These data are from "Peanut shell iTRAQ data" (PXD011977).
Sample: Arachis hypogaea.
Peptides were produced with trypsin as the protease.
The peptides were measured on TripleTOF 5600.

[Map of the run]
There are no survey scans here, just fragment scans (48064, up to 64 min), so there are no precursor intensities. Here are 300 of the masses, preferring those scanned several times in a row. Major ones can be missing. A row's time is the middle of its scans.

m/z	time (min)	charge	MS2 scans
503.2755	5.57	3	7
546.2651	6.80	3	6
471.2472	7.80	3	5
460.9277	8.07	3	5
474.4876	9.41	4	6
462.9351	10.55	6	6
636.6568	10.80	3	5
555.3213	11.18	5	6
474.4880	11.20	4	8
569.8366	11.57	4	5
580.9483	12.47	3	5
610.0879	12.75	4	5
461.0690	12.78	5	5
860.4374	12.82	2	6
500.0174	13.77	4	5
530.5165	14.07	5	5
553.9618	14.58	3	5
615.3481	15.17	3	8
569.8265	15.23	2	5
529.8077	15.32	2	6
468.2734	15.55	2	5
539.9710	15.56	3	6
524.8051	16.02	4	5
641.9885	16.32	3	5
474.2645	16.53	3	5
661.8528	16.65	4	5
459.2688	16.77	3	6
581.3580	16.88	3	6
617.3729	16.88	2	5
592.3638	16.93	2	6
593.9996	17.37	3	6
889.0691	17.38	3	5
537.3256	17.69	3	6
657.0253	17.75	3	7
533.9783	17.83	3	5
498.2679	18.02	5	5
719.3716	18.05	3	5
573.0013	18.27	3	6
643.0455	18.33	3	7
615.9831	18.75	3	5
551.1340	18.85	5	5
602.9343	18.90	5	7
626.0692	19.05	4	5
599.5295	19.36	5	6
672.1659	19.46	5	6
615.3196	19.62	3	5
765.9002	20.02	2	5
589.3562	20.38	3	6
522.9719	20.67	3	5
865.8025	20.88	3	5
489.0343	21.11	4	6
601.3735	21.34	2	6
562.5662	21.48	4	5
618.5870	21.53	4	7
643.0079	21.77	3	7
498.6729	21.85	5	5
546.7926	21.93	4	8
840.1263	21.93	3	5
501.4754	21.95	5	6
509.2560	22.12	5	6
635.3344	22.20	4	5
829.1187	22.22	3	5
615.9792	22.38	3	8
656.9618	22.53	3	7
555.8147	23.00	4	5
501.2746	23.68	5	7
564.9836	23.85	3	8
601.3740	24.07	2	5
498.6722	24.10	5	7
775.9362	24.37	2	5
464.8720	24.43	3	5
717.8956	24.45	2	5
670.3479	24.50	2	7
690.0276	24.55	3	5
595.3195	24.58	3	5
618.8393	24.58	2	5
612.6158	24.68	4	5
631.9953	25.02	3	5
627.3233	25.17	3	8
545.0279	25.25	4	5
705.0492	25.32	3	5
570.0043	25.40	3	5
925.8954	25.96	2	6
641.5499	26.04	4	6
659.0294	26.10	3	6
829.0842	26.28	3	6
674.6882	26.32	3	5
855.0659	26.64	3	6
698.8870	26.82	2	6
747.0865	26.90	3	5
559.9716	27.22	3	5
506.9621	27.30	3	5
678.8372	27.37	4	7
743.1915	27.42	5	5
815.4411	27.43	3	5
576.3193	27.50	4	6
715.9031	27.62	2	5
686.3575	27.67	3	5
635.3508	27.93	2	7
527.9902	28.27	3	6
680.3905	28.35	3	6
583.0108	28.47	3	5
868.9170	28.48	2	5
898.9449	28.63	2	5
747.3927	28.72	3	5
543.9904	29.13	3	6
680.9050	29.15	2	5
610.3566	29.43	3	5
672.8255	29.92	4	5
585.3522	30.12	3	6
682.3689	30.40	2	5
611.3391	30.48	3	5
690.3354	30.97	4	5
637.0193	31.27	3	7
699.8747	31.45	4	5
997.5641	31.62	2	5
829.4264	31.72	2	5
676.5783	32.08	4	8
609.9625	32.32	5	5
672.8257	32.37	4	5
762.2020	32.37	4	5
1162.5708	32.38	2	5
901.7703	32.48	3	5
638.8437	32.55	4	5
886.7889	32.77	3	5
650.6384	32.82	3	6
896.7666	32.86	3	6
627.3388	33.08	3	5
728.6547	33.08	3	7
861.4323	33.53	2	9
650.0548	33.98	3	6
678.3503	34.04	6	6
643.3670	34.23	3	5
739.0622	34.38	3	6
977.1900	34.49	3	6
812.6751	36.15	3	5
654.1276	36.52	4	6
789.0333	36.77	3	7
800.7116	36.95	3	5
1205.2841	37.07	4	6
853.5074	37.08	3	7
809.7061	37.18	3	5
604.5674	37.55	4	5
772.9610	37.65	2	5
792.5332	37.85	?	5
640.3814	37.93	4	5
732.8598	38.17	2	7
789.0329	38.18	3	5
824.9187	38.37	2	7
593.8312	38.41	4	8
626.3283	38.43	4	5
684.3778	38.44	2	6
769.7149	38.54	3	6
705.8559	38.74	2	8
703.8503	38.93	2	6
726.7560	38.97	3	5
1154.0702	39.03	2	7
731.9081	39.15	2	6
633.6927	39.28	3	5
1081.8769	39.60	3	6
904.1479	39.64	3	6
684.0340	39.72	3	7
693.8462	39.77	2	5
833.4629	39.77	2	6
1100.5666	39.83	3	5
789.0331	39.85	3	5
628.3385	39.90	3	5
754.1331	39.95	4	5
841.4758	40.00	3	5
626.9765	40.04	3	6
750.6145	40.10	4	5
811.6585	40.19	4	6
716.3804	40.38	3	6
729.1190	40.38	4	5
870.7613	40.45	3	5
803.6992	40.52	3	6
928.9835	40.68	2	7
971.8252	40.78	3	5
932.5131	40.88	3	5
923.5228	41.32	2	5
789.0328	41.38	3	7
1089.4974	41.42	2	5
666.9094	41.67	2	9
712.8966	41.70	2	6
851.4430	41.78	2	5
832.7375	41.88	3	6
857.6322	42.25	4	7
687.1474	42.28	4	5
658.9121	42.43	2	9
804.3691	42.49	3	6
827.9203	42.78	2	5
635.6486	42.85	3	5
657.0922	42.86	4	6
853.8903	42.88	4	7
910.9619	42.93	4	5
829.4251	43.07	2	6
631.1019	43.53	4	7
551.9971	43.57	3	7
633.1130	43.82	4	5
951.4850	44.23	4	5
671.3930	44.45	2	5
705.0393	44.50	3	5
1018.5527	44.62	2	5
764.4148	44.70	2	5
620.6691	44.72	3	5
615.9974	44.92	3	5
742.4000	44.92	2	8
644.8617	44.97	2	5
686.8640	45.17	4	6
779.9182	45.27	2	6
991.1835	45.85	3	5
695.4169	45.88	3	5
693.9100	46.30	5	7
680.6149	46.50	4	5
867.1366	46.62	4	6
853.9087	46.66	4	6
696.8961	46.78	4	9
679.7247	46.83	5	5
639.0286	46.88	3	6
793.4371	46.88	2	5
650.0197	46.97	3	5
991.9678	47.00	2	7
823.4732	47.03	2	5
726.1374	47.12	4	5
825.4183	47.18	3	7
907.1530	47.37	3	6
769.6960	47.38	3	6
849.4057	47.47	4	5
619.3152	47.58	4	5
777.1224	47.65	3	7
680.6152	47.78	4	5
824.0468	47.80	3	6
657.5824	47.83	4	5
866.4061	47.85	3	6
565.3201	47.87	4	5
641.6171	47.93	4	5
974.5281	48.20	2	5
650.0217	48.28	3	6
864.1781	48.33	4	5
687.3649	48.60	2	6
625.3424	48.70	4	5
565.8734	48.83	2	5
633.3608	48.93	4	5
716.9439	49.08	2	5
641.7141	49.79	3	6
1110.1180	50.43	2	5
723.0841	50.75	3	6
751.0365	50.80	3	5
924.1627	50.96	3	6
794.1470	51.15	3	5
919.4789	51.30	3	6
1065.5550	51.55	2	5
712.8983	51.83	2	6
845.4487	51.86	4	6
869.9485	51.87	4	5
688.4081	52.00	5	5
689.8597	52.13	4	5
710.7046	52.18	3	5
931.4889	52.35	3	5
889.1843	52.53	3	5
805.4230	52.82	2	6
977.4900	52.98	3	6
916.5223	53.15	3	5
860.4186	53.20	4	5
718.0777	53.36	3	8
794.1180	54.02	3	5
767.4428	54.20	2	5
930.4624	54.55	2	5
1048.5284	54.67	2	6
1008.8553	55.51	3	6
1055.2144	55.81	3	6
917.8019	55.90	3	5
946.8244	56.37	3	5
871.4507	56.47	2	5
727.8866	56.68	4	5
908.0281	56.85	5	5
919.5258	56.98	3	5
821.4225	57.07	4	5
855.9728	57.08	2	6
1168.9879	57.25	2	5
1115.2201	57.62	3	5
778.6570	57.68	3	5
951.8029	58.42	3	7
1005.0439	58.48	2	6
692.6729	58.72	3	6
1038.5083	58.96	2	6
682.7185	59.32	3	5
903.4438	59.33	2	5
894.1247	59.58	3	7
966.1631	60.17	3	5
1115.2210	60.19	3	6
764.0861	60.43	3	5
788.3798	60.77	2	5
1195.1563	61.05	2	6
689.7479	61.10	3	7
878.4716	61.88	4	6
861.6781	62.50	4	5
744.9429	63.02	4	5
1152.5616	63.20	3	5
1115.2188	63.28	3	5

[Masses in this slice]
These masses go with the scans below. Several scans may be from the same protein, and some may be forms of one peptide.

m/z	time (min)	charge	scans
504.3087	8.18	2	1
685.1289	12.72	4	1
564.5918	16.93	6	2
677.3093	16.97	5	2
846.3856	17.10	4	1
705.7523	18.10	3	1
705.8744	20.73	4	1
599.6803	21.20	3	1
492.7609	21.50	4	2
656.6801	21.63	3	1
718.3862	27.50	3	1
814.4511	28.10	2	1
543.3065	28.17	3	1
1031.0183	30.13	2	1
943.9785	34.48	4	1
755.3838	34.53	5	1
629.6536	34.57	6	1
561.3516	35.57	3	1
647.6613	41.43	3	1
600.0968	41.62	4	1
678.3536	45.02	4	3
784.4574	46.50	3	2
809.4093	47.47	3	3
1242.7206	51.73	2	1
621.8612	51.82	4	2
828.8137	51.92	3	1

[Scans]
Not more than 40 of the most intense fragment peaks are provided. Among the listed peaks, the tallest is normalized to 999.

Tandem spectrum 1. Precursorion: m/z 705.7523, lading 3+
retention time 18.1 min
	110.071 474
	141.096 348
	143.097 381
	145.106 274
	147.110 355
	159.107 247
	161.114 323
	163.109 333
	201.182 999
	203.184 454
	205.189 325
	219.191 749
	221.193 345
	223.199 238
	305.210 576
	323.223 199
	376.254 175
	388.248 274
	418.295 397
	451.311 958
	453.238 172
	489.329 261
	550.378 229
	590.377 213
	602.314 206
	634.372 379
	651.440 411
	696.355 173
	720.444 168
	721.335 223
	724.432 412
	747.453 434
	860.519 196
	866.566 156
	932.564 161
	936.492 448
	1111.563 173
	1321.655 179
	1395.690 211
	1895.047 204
Ions assigned: 305.210 tag ion | 451.311 y1 | 590.377 b5^2 | 634.372 b3 | 724.432 y3 | 747.453 b4 | 936.492 y5
Best match: (+304.21)-TVELK(+304.21)PDWSK(+304.21)
Chance of being right: 98%

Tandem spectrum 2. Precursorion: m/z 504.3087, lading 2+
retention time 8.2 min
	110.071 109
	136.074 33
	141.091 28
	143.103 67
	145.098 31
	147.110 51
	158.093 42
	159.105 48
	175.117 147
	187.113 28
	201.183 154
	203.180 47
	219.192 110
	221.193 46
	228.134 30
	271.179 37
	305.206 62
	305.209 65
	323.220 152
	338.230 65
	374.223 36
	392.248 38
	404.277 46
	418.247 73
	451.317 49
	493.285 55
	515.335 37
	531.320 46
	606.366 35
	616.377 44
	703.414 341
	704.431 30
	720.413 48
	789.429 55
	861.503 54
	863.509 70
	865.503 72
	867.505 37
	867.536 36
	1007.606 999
Ions assigned: 158.093 y1-NH3 | 175.117 y1 | 305.209 tag ion | 392.248 b1 | 493.285 b2 | 515.335 y5 | 606.366 b3 | 616.377 y6 | 1007.606 p
Best match: (+304.21)-STLIGGR
Chance of being right: 45%

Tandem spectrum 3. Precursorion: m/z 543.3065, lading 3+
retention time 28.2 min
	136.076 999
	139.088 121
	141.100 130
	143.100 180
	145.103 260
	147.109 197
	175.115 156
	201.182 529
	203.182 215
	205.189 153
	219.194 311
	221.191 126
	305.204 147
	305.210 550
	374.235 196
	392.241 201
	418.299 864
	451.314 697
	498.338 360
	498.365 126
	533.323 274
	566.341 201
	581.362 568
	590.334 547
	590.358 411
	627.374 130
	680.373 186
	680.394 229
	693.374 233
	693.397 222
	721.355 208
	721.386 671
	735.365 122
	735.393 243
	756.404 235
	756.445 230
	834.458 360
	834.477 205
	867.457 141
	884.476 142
Ions assigned: 136.076 imm Y | 305.210 tag ion | 418.299 b1 | 498.338 y4 | 581.362 b2 | 627.374 y5 | 867.457 y7-NH3 | 884.476 y7
Best match: (+304.21)-LYYQEEPLLR
Chance of being right: 98%

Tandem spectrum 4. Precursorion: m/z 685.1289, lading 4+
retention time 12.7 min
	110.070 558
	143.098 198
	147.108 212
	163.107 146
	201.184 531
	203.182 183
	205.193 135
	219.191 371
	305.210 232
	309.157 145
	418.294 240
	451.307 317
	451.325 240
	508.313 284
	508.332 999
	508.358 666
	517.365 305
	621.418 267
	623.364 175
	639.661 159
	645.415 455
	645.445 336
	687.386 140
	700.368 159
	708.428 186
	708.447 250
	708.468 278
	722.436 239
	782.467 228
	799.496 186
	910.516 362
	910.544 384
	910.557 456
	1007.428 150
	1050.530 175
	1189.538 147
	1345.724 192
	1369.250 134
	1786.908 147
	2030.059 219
Ions assigned: 110.070 imm H | 305.210 tag ion | 418.294 b1 | 451.325 y1 | 508.332 y2 | 517.365 b2 | 621.418 y3 | 639.661 b14^3 | 645.415 b3 | 687.386 b9^2 | 708.447 y4 | 782.467 b4 | 910.544 b5 | 1050.530 b16-NH3^2 | 1369.250 p^2 | 2030.059 b15
Best match: (+304.21)-LVQHQPTQHPTSEELSIGK(+304.21)
Chance of being right: 99%

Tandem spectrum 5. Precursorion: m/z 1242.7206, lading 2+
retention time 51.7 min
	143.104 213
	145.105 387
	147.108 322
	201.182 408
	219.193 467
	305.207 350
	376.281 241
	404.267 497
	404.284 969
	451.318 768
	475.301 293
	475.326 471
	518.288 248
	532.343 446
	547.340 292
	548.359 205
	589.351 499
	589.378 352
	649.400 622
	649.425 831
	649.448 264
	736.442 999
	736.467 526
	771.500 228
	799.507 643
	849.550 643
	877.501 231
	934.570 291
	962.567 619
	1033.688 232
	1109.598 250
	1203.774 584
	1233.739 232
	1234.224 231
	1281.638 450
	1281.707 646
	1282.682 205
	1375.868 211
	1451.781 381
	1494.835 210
Ions assigned: 376.281 a1 | 404.284 b1 | 451.318 y1 | 475.326 b2 | 532.343 b3 | 589.351 b4 | 649.425 y3 | 736.442 y4 | 799.507 b6 | 849.550 y5 | 934.570 a7 | 962.567 b7 | 1203.774 y9 | 1233.739 p-H2O^2 | 1234.224 p-NH3^2 | 1281.707 b10 | 1451.781 b12
Best match: (+304.21)-VAGGPLYFGDGLALLSPTK(+304.21)
Chance of being right: 99%

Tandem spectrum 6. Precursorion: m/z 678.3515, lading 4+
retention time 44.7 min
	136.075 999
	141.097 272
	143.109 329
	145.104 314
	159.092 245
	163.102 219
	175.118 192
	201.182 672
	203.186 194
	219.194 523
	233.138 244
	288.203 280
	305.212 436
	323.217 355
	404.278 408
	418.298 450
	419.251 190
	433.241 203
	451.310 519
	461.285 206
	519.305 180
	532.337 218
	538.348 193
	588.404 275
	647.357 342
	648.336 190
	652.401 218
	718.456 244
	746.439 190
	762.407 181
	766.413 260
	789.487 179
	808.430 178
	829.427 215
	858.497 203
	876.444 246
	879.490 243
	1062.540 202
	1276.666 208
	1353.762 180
Ions assigned: 305.212 tag ion | 418.298 b1 | 451.310 y1 | 538.348 y2 | 588.404 b3 | 652.401 y4 | 1276.666 b9
Best match: (+304.21)-LVAEAMEVEMHAGLASDGGSK(+304.21)
Chance of being right: 90%

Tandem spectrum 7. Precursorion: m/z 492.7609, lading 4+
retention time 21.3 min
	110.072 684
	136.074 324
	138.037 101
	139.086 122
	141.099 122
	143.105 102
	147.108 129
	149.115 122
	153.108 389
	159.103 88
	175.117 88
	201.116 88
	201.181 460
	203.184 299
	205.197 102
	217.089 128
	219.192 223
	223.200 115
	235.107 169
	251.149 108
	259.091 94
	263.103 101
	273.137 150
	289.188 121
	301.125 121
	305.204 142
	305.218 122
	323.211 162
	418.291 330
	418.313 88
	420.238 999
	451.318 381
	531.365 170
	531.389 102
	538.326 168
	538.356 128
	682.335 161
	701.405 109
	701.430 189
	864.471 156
Ions assigned: 110.072 imm H | 136.074 imm Y | 420.238 b1 | 451.318 y1 | 538.356 y2 | 682.335 b3 | 701.405 y3 | 864.471 y4
Best match: (+304.21)-DFDTAIHYYSK(+304.21)
Chance of being right: 99%

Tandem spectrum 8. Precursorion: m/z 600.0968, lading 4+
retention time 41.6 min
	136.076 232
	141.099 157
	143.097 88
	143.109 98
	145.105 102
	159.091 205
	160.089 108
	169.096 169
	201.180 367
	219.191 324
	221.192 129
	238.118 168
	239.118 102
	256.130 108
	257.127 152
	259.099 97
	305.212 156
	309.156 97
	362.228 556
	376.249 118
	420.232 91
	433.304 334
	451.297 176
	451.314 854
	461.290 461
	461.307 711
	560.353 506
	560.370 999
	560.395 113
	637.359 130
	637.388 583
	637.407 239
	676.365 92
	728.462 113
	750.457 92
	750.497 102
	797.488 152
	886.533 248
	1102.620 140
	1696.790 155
Ions assigned: 159.091 imm W | 169.096 internal PA | 238.118 internal PAS-H2O | 256.130 internal PAS | 305.212 tag ion | 362.228 b1 | 433.304 a2 | 451.314 y1 | 461.307 b2 | 560.370 b3 | 637.388 y2 | 728.462 b5 | 797.488 b6-H2O | 886.533 b7 | 1102.620 b9-H2O
Best match: (+304.21)-GVVPASAFSISAQQIWK(+304.21)
Chance of being right: 90%

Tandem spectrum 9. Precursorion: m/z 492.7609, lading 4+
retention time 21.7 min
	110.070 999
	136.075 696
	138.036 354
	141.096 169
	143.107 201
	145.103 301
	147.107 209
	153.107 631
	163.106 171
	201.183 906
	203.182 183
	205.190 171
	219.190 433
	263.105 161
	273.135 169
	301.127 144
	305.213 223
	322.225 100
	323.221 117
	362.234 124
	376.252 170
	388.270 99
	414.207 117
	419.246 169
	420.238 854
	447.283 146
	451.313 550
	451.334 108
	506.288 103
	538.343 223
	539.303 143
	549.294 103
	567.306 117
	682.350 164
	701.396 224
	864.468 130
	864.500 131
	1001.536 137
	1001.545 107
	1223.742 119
The same precursor as scan 7 and at about the same time. The peaks in common include that scan's b1, y1, y2, y3 and y4.
Ions assigned: 110.070 imm H | 136.075 imm Y | 305.213 tag ion | 420.238 b1 | 451.313 y1 | 538.343 y2 | 539.303 a2 | 549.294 b2-H2O | 567.306 b2 | 701.396 y3 | 864.468 y4 | 1001.536 y5
Best match: (+304.21)-DFDTAIHYYSK(+304.21)
Chance of being right: 99%

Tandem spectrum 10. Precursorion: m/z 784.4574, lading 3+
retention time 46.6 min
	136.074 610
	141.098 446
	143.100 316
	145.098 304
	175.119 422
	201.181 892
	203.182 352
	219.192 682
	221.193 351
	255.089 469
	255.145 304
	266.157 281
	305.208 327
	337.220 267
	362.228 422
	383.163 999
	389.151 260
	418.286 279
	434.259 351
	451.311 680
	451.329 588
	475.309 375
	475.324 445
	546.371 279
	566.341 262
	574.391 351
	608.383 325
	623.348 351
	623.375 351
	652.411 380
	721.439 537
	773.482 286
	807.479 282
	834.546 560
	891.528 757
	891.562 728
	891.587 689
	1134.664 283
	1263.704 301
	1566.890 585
Ions assigned: 362.228 b1 | 451.311 y1 | 475.324 b2 | 566.341 y2 | 574.391 b3 | 623.375 y3 | 807.479 y5 | 834.546 b5 | 891.562 b6
Best match: (+304.21)-GIVFLGPPAVSMAALGDK(+304.21)
Chance of being right: 99%

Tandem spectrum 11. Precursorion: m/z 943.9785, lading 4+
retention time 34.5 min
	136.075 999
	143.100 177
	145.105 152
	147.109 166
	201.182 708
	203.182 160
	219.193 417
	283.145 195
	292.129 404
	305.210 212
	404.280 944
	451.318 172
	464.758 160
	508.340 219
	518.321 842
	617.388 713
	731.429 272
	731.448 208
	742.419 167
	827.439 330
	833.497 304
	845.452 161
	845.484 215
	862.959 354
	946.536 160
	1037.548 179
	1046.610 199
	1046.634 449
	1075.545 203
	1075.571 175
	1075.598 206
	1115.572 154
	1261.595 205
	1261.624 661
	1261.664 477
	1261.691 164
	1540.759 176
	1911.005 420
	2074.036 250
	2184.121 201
Ions assigned: 136.075 imm Y | 292.129 internal YQ | 305.210 tag ion | 404.280 b1 | 451.318 y1 | 508.340 y2 | 518.321 b2 | 617.388 b3 | 731.429 b4 | 827.439 y12^2 | 833.497 y5 | 845.484 b5 | 862.959 y13^2 | 946.536 b6 | 1037.548 y16^2 | 1046.634 y7 | 1075.571 b7 | 1115.572 b8-NH3 | 1261.624 b9 | 1911.005 y15 | 2074.036 y16 | 2184.121 y17-H2O
Best match: (+304.21)-VNVNNTEGEFYQYSVALSYEDGRPVEGK(+304.21)
Chance of being right: 99%

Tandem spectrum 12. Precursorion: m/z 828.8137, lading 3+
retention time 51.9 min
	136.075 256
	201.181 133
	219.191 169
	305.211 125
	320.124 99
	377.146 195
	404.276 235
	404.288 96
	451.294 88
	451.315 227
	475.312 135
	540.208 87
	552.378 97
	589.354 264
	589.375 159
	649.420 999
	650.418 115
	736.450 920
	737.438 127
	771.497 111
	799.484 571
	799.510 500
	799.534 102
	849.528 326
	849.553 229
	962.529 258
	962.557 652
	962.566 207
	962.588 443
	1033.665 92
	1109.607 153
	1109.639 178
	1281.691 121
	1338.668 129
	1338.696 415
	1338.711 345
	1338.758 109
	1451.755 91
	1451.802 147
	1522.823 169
Same neutral mass as scan 5, in a different charge state and at about the same time. Shared peaks include that scan's b4, b6, b7, b10, b12, y1, y3 and y4.
Ions assigned: 136.075 imm Y | 305.211 tag ion | 320.124 internal FGD | 377.146 internal FGDG | 404.276 b1 | 451.315 y1 | 475.312 b2 | 589.354 b4 | 649.420 y3 | 736.450 y4 | 771.497 a6 | 799.510 b6 | 849.528 y5 | 962.557 b7 | 1033.665 y7 | 1109.639 b8 | 1281.691 b10 | 1338.696 b11 | 1451.802 b12 | 1522.823 b13
Best match: (+304.21)-VAGGPLYFGDGLALLSPTK(+304.21)
Chance of being right: 99%

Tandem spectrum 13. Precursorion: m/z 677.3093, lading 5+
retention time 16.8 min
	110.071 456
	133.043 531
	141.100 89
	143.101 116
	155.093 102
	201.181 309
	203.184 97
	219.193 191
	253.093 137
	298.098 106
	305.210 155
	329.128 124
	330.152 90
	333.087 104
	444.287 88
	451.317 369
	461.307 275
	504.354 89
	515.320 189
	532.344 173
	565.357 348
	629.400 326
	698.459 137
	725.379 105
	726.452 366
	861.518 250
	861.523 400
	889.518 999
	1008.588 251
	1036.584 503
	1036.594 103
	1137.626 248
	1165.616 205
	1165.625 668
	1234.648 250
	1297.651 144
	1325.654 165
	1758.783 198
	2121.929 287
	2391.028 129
Ions assigned: 110.071 imm H | 133.043 imm C(cam) | 253.093 internal DH | 305.210 tag ion | 329.128 internal C(+57.02)PA | 333.087 internal C(+57.02)GD | 451.317 y1 | 461.307 b1 | 504.354 a2 | 515.320 b2-NH3 | 532.344 b2 | 565.357 y2 | 629.400 b3 | 698.459 a4 | 725.379 y3 | 726.452 b4 | 861.523 a5 | 889.518 b5 | 1008.588 a6 | 1036.584 b6 | 1137.626 a7 | 1165.625 b7 | 1297.651 a8 | 1325.654 b8 | 1758.783 b12 | 2121.929 b15
Best match: (+304.21)-RAPPYFEC(+57.02)TC(+57.02)GDTFDHC(+57.02)PAAC(+57.02)NK(+304.21)
Chance of being right: 99%

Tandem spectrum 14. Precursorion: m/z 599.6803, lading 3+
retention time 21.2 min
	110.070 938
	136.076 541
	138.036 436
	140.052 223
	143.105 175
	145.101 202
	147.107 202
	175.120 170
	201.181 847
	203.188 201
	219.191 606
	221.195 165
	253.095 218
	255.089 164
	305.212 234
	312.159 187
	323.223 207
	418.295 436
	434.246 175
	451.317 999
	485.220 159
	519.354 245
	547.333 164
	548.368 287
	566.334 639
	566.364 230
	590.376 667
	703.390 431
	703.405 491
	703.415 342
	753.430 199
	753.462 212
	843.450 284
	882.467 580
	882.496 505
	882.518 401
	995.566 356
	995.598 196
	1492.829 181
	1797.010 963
Ions assigned: 110.070 imm H | 136.076 imm Y | 305.212 tag ion | 418.295 b1 | 451.317 y1 | 519.354 b2 | 590.376 b3 | 703.405 y3 | 753.430 b4 | 882.496 b5 | 995.566 b6
Best match: (+304.21)-LTAYELVHDK(+304.21)
Chance of being right: 99%

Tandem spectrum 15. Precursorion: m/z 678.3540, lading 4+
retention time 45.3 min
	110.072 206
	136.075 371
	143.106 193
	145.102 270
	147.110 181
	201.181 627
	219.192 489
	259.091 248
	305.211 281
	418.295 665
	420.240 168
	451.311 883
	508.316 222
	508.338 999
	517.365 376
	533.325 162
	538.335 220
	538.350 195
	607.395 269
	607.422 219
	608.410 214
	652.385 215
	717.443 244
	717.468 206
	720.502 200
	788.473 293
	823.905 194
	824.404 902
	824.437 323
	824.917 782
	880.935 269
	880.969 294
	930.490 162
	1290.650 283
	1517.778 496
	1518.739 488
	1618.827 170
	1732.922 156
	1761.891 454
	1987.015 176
The same precursor as scan 6. The peaks in common include that scan's b1, y1, y2 and y4.
Ions assigned: 110.072 imm H | 305.211 tag ion | 418.295 b1 | 451.311 y1 | 517.365 b2 | 538.350 y2 | 652.385 y4 | 717.443 b4 | 788.473 b5
Best match: (+304.21)-LVAEAMEVEMHAGLASDGGSK(+304.21)
Chance of being right: 90%

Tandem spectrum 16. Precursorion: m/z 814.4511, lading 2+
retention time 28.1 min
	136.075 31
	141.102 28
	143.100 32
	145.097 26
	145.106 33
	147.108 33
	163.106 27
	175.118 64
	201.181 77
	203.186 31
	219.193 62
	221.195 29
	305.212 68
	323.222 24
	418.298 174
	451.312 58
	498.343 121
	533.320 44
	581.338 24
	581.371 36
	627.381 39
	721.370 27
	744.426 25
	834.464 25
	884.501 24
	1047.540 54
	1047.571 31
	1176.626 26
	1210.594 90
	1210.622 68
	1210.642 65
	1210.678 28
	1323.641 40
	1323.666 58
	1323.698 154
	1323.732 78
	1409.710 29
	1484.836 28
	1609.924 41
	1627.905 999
Same neutral mass as scan 3, in a different charge state and at about the same time. Recurring here: that scan's b1, b2, y4 and y5.
Ions assigned: 136.075 imm Y | 175.118 y1 | 305.212 tag ion | 418.298 b1 | 498.343 y4 | 581.371 b2 | 627.381 y5 | 744.426 b3 | 884.501 y7 | 1047.540 y8 | 1210.594 b7-NH3 | 1210.622 y9 | 1323.666 b8-NH3 | 1627.905 p
Best match: (+304.21)-LYYQEEPLLR
Chance of being right: 99%

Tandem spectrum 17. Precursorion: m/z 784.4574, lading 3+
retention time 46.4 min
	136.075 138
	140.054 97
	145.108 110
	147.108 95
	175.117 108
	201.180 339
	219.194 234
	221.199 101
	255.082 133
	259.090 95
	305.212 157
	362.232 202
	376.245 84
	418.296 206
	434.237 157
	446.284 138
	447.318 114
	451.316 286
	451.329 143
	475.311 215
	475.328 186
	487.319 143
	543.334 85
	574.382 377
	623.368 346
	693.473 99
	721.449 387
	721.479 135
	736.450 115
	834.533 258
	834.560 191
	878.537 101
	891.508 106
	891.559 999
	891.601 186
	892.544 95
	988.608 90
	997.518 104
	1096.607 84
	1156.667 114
Same precursor as scan 10 and at about the same time. The peaks in common include scan 10's b1, b3, b5, b6, y1 and y3.
Ions assigned: 305.212 tag ion | 362.232 b1 | 447.318 a2 | 451.316 y1 | 475.311 b2 | 574.382 b3 | 623.368 y3 | 721.449 b4 | 736.450 y4 | 834.533 b5 | 878.537 y6 | 891.559 b6 | 988.608 b7 | 1096.607 y8
Best match: (+304.21)-GIVFLGPPAVSMAALGDK(+304.21)
Chance of being right: 99%

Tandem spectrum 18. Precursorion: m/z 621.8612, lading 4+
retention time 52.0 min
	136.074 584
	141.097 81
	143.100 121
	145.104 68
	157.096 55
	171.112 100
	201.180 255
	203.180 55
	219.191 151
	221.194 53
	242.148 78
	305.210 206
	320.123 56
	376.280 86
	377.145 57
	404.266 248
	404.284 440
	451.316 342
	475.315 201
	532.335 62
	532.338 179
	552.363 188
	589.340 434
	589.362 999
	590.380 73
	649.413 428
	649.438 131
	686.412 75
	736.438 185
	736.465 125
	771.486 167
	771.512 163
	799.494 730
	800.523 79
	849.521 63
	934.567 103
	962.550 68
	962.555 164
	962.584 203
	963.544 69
The same neutral mass as scan 12, at another charge and at about the same time. Recurring here: that scan's b2, b4, b6, b7, y1, y3, y4 and y5.
Ions assigned: 136.074 imm Y | 171.112 internal GL | 242.148 internal GLA | 305.210 tag ion | 320.123 internal FGD | 376.280 a1 | 377.145 internal FGDG | 404.284 b1 | 451.316 y1 | 475.315 b2 | 532.338 b3 | 552.363 y2 | 589.362 b4 | 649.413 y3 | 686.412 b5 | 736.438 y4 | 799.494 b6 | 849.521 y5 | 934.567 a7 | 962.555 b7
Best match: (+304.21)-VAGGPLYFGDGLALLSPTK(+304.21)
Chance of being right: 99%

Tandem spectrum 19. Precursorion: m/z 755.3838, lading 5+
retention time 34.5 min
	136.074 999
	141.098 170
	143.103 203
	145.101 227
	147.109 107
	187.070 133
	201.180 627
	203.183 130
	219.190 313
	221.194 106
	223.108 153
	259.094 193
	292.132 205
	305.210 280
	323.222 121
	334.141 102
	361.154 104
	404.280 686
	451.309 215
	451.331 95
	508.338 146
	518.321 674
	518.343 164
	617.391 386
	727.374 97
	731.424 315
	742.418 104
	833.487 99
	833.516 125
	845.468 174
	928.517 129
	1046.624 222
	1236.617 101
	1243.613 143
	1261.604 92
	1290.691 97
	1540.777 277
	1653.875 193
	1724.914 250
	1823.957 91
The same neutral mass as scan 11, in a different charge state and at about the same time. The peaks in common include scan 11's b1, b2, b3, b4, b5, y2, y5 and y7.
Ions assigned: 136.074 imm Y | 187.070 internal EG | 305.210 tag ion | 334.141 internal GEF | 404.280 b1 | 508.338 y2 | 518.321 b2 | 617.391 b3 | 727.374 y10^2 | 731.424 b4 | 833.516 y5 | 845.468 b5 | 928.517 b6-H2O | 1046.624 y7 | 1243.613 b9-H2O | 1290.691 y9 | 1540.777 y11 | 1653.875 y12 | 1724.914 y13 | 1823.957 y14
Best match: (+304.21)-VNVNNTEGEFYQYSVALSYEDGRPVEGK(+304.21)
Chance of being right: 99%

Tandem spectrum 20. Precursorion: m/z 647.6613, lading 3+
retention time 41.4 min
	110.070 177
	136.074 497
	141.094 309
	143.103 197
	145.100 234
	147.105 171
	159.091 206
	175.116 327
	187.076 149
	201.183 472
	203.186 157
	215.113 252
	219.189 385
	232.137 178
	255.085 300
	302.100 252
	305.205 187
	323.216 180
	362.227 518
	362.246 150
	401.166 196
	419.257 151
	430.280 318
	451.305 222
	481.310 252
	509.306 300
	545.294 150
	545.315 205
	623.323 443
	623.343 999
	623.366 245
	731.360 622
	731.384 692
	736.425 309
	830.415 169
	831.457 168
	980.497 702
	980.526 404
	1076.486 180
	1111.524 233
Ions assigned: 175.116 y1 | 215.113 y2-NH3 | 232.137 y2 | 362.227 b1 | 430.280 y4 | 481.310 a2 | 509.306 b2 | 545.294 y5 | 623.343 b3 | 731.360 y7 | 736.425 b4 | 830.415 y8 | 980.497 b6 | 1076.486 y10 | 1111.524 b7
Best match: (+304.21)-GFNIEDMVGEDVVGR
Chance of being right: 99%

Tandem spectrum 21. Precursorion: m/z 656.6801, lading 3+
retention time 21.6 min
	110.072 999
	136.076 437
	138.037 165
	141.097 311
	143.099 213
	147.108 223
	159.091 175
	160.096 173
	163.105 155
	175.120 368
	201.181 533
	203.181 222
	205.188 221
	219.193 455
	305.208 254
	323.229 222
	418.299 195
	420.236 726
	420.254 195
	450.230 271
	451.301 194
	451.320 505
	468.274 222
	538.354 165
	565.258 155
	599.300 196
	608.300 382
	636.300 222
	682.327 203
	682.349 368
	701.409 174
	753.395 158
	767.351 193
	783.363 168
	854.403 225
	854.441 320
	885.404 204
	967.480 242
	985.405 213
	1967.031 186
Same neutral mass as scan 7, at another charge and at about the same time. Shared peaks include scan 7's b1, b3, y1, y2 and y3.
Ions assigned: 110.072 imm H | 136.076 imm Y | 305.208 tag ion | 420.236 b1 | 451.320 y1 | 538.354 y2 | 682.327 b3 | 701.409 y3 | 783.363 b4 | 854.403 b5 | 967.480 b6
Best match: (+304.21)-DFDTAIHYYSK(+304.21)
Chance of being right: 99%
Further peaks fit a co-eluting peptide: (+304.21)-DMGYNVSMMADSTSR, 3+, precursor 656.96. Ions: 450.230 y4 | 608.300 b3 | 885.404 b5 | 985.405 y9

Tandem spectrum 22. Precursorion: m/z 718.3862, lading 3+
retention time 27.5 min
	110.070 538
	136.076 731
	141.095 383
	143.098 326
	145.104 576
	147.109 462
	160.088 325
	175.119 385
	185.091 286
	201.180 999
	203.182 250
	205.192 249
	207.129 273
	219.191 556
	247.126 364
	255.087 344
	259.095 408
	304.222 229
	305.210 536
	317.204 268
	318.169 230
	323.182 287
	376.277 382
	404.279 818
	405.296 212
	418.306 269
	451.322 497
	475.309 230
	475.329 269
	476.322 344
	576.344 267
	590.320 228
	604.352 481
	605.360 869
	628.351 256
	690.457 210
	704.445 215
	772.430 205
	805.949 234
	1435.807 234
Ions assigned: no ion series assigned
Best match: no confident match

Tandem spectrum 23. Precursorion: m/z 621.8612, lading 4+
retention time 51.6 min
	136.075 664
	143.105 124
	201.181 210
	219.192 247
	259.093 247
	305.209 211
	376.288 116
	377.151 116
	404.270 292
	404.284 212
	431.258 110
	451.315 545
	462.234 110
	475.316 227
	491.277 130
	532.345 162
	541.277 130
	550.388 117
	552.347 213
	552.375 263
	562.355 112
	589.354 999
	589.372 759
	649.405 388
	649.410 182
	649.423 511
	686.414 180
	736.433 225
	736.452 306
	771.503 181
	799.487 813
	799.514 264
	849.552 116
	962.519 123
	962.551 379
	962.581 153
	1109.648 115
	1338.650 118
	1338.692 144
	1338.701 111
The same precursor as scan 18 and at about the same time. Shared peaks include that scan's b4, b5, b6, b7, y1, y2, y3 and y4.
Ions assigned: 136.075 imm Y | 376.288 a1 | 404.284 b1 | 451.315 y1 | 475.316 b2 | 532.345 b3 | 552.375 y2 | 589.354 b4 | 649.423 y3 | 686.414 b5 | 736.452 y4 | 771.503 a6 | 799.487 b6 | 849.552 y5 | 962.551 b7 | 1109.648 b8 | 1338.701 b11
Best match: (+304.21)-VAGGPLYFGDGLALLSPTK(+304.21)
Chance of being right: 99%

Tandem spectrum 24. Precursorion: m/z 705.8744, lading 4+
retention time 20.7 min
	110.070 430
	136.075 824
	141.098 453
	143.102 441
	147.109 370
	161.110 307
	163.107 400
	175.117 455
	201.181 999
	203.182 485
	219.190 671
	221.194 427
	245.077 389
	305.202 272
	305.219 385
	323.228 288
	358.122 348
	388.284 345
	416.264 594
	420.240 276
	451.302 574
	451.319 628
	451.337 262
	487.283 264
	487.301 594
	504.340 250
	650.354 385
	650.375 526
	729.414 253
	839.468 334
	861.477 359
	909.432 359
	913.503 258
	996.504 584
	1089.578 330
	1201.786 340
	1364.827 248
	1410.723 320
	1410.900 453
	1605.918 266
Ions assigned: 136.075 imm Y | 175.117 y1 | 358.122 b3 | 416.264 y4 | 487.301 y5 | 650.354 y6 | 839.468 b11^2 | 861.477 b5 | 909.432 y9 | 1364.827 b7
Best match: (+42.01)-ADEAK(+304.21)AK(+304.21)GNAAFSSGDYAAAVR
Chance of being right: 90%

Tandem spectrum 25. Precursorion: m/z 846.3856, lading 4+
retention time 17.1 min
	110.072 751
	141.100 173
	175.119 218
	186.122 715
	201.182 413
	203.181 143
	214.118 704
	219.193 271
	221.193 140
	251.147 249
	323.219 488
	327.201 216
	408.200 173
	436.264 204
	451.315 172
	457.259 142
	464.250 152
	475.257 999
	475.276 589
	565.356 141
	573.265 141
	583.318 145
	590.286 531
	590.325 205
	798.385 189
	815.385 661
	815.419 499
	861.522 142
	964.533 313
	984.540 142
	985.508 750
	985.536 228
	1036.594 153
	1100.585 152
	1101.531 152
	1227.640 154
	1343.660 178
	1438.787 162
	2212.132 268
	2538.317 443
Same neutral mass as scan 13, in a different charge state and at about the same time. Recurring here: that scan's b6, y1 and y2.
Ions assigned: 110.072 imm H | 436.264 b5-H2O^2 | 451.315 y1 | 565.356 y2 | 583.318 b7^2 | 964.533 y6 | 1036.594 b6
Best match: (+304.21)-RAPPYFEC(+57.02)TC(+57.02)GDTFDHC(+57.02)PAAC(+57.02)NK(+304.21)
Chance of being right: 60%

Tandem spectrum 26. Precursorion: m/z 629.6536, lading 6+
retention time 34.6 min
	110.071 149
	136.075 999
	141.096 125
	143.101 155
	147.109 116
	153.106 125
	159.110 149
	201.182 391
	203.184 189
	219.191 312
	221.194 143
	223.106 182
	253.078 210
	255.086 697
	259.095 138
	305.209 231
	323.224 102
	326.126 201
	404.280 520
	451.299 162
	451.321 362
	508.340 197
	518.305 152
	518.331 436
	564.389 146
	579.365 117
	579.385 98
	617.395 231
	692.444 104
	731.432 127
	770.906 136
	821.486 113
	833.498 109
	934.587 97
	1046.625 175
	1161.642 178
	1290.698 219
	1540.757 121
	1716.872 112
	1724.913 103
Same neutral mass as scan 19, in a different charge state and at about the same time. The peaks in common include that scan's b2, b3, b4, y2, y5, y7, y9 and y13.
Ions assigned: 136.075 imm Y | 404.280 b1 | 451.321 y1 | 508.340 y2 | 518.331 b2 | 617.395 b3 | 731.432 b4 | 770.906 y11^2 | 833.498 y5 | 1046.625 y7 | 1161.642 y8 | 1290.698 y9 | 1724.913 y13
Best match: (+304.21)-VNVNNTEGEFYQYSVALSYEDGRPVEGK(+304.21)
Chance of being right: 90%

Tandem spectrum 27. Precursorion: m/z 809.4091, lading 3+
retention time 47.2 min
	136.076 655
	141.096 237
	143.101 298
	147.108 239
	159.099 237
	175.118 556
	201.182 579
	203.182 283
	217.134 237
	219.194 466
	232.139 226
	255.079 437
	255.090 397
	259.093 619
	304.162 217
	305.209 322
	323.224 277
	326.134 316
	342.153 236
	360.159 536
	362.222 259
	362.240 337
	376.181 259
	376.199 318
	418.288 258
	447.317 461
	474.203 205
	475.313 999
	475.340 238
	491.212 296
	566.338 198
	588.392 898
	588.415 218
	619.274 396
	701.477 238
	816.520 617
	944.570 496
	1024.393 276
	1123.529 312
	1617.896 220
Ions assigned: 175.118 y1 | 305.209 tag ion | 360.159 y3-NH3 | 362.240 b1 | 376.181 internal VFE | 447.317 a2 | 474.203 y4-NH3 | 475.313 b2 | 491.212 y4 | 588.392 b3 | 619.274 y5 | 701.477 b4 | 816.520 b5 | 944.570 b6
Best match: (+304.21)-GIIIDQPFDVFEEQNSN(+0.98)R
Chance of being right: 85%
Alternatives: (+304.21)-GIIIDQPFDVFEEQN(+0.98)SNR (10%)
The peaks do not settle the modification site.

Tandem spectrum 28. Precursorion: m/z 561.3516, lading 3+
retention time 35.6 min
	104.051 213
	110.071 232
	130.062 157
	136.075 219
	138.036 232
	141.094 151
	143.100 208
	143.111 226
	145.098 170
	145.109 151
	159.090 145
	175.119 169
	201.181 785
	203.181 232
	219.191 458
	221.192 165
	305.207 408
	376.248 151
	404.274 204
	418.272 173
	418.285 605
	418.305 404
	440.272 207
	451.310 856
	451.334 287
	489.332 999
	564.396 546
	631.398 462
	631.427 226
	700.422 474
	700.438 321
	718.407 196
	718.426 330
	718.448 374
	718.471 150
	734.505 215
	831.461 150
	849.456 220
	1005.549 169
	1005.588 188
Ions assigned: 104.051 imm M | 451.310 y1 | 489.332 b2 | 564.396 y2 | 631.398 b4 | 700.422 b5-H2O | 718.448 b5 | 734.505 y4 | 831.461 b6-H2O | 1005.588 b8
Best match: (+304.21)-LAAASMVGILK(+304.21)
Chance of being right: 98%

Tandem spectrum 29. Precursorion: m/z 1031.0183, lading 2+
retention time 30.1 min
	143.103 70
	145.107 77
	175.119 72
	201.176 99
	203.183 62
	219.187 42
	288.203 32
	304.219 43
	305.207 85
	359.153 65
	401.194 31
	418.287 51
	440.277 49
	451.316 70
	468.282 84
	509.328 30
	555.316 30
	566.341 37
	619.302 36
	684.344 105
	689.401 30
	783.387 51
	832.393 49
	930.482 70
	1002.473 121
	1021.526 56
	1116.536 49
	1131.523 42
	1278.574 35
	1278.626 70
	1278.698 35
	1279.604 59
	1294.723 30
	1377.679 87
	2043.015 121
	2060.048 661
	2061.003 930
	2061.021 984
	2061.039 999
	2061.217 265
Ions assigned: 175.119 y1 | 440.277 a1 | 468.282 b1 | 555.316 b2 | 684.344 b3 | 832.393 y7 | 930.482 b5 | 1116.536 b7 | 1131.523 y10 | 1278.626 y11 | 1377.679 y12 | 2061.021 p
Best match: (+304.21)-YSEVFEGINVNSNER
Chance of being right: 90%

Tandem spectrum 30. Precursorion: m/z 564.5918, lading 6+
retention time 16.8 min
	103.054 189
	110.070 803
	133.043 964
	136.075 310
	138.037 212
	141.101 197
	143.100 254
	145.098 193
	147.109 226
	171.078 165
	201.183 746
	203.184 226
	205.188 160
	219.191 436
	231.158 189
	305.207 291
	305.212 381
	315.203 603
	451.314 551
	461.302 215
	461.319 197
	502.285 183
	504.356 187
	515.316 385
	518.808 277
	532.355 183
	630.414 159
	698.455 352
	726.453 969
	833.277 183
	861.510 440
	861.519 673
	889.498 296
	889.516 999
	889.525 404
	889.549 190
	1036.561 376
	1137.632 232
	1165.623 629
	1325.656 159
Same neutral mass as scan 13, at another charge and at about the same time. The peaks in common include scan 13's b2, b4, b5, b7, b8 and y1.
Ions assigned: 110.070 imm H | 133.043 imm C(cam) | 136.075 imm Y | 231.158 b1^2 | 305.212 tag ion | 315.203 b3^2 | 451.314 y1 | 461.319 b1 | 504.356 a2 | 515.316 b2-NH3 | 518.808 b6^2 | 532.355 b2 | 698.455 a4 | 726.453 b4 | 861.519 a5 | 889.516 b5 | 1137.632 a7 | 1165.623 b7 | 1325.656 b8
Best match: (+304.21)-RAPPYFEC(+57.02)TC(+57.02)GDTFDHC(+57.02)PAAC(+57.02)NK(+304.21)
Chance of being right: 90%

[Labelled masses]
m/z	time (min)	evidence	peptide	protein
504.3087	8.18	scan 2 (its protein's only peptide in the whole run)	(+304.21)-STLIGGR (only a guess)	glycerophosphodiester phosphodiesterase (A0A444XBC2), if the peptide is right (rests on one peptide)
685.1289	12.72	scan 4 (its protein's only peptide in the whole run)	(+304.21)-LVQHQPTQHPTSEELSIGK(+304.21)	small monomeric GTPase (A0A444WPT5) (rests on one peptide)
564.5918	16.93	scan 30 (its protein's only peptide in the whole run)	(+304.21)-RAPPYFEC(+57.02)TC(+57.02)GDTFDHC(+57.02)PAAC(+57.02)NK(+304.21)	Bowman-Birk type proteinase inhibitor B-II (P01067) (rests on one peptide)
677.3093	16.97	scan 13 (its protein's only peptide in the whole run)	(+304.21)-RAPPYFEC(+57.02)TC(+57.02)GDTFDHC(+57.02)PAAC(+57.02)NK(+304.21)	Bowman-Birk type proteinase inhibitor B-II (P01067) (rests on one peptide)
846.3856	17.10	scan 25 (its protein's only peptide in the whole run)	(+304.21)-RAPPYFEC(+57.02)TC(+57.02)GDTFDHC(+57.02)PAAC(+57.02)NK(+304.21) (uncertain)	Bowman-Birk type proteinase inhibitor B-II (P01067), if the peptide is right (rests on one peptide)
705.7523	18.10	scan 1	(+304.21)-TVELK(+304.21)PDWSK(+304.21)	STI1 domain-containing protein (A0A445D9P5)
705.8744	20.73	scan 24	(+42.01)-ADEAK(+304.21)AK(+304.21)GNAAFSSGDYAAAVR	STI1 domain-containing protein (A0A445D9P5)
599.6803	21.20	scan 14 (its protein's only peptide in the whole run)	(+304.21)-LTAYELVHDK(+304.21)	Methylthioribose-1-phosphate isomerase (A0A445C039) (rests on one peptide)
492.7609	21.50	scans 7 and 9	(+304.21)-DFDTAIHYYSK(+304.21)	STI1 domain-containing protein (A0A445D9P5)
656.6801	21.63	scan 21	(+304.21)-DFDTAIHYYSK(+304.21)	STI1 domain-containing protein (A0A445D9P5)
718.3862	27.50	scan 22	unknown	-
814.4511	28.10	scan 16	(+304.21)-LYYQEEPLLR	Uncharacterized protein (A0A445C9V3)
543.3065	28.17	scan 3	(+304.21)-LYYQEEPLLR	Uncharacterized protein (A0A445C9V3)
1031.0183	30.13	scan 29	(+304.21)-YSEVFEGINVNSNER	Casein kinase II subunit alpha (A0A445ETE7)
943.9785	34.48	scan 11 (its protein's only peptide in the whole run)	(+304.21)-VNVNNTEGEFYQYSVALSYEDGRPVEGK(+304.21)	Protein argonaute (A0A445C479) (rests on one peptide)
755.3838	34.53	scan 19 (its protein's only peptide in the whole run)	(+304.21)-VNVNNTEGEFYQYSVALSYEDGRPVEGK(+304.21)	Protein argonaute (A0A445C479) (rests on one peptide)
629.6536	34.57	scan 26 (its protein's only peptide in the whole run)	(+304.21)-VNVNNTEGEFYQYSVALSYEDGRPVEGK(+304.21)	Protein argonaute (A0A445C479) (rests on one peptide)
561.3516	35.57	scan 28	(+304.21)-LAAASMVGILK(+304.21)	Phosphotransferase (A0A444YZK1)
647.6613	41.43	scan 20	(+304.21)-GFNIEDMVGEDVVGR	Phosphotransferase (A0A444YZK1)
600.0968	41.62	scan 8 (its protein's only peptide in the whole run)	(+304.21)-GVVPASAFSISAQQIWK(+304.21)	Protein ROOT HAIR DEFECTIVE 3 homolog (A0A444ZDK8) (rests on one peptide)
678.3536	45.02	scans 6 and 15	(+304.21)-LVAEAMEVEMHAGLASDGGSK(+304.21)	Phosphotransferase (A0A444YZK1)
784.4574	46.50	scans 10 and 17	(+304.21)-GIVFLGPPAVSMAALGDK(+304.21)	Uncharacterized protein (A0A445C9V3)
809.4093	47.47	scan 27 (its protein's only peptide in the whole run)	(+304.21)-GIIIDQPFDVFEEQNSN(+0.98)R (site uncertain)	Protein argonaute (A0A445C479) (rests on one peptide)
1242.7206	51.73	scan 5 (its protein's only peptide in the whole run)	(+304.21)-VAGGPLYFGDGLALLSPTK(+304.21)	SMP-30/Gluconolactonase/LRE-like region domain-containing protein (A0A444XHY4) (rests on one peptide)
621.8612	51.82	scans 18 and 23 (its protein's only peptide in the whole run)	(+304.21)-VAGGPLYFGDGLALLSPTK(+304.21)	SMP-30/Gluconolactonase/LRE-like region domain-containing protein (A0A444XHY4) (rests on one peptide)
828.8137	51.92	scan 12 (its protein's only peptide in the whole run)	(+304.21)-VAGGPLYFGDGLALLSPTK(+304.21)	SMP-30/Gluconolactonase/LRE-like region domain-containing protein (A0A444XHY4) (rests on one peptide)

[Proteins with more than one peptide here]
- Scans 1, 7, 9, 21 and 24: 3 peptides of STI1 domain-containing protein (Ahy_A05g025844, A0A445D9P5). These scans cover residues 2-23, 62-71 and 271-281 of its 590 residues.
- Scans 3, 10, 16 and 17: 2 peptides of Uncharacterized protein (Ahy_A07g033568, A0A445C9V3). These scans cover residues 147-164 and 1257-1266 of its 2263 residues.
- Scans 6, 15, 20 and 28: 3 peptides of Phosphotransferase (Ahy_B05g074721, A0A444YZK1). These scans cover residues 55-75, 194-208 and 407-417 of its 496 residues.
- Scans 11, 19, 26 and 27: 2 peptides of Protein argonaute (Ahy_A07g031552, A0A445C479). These scans cover residues 67-94 and 522-539 of its 911 residues.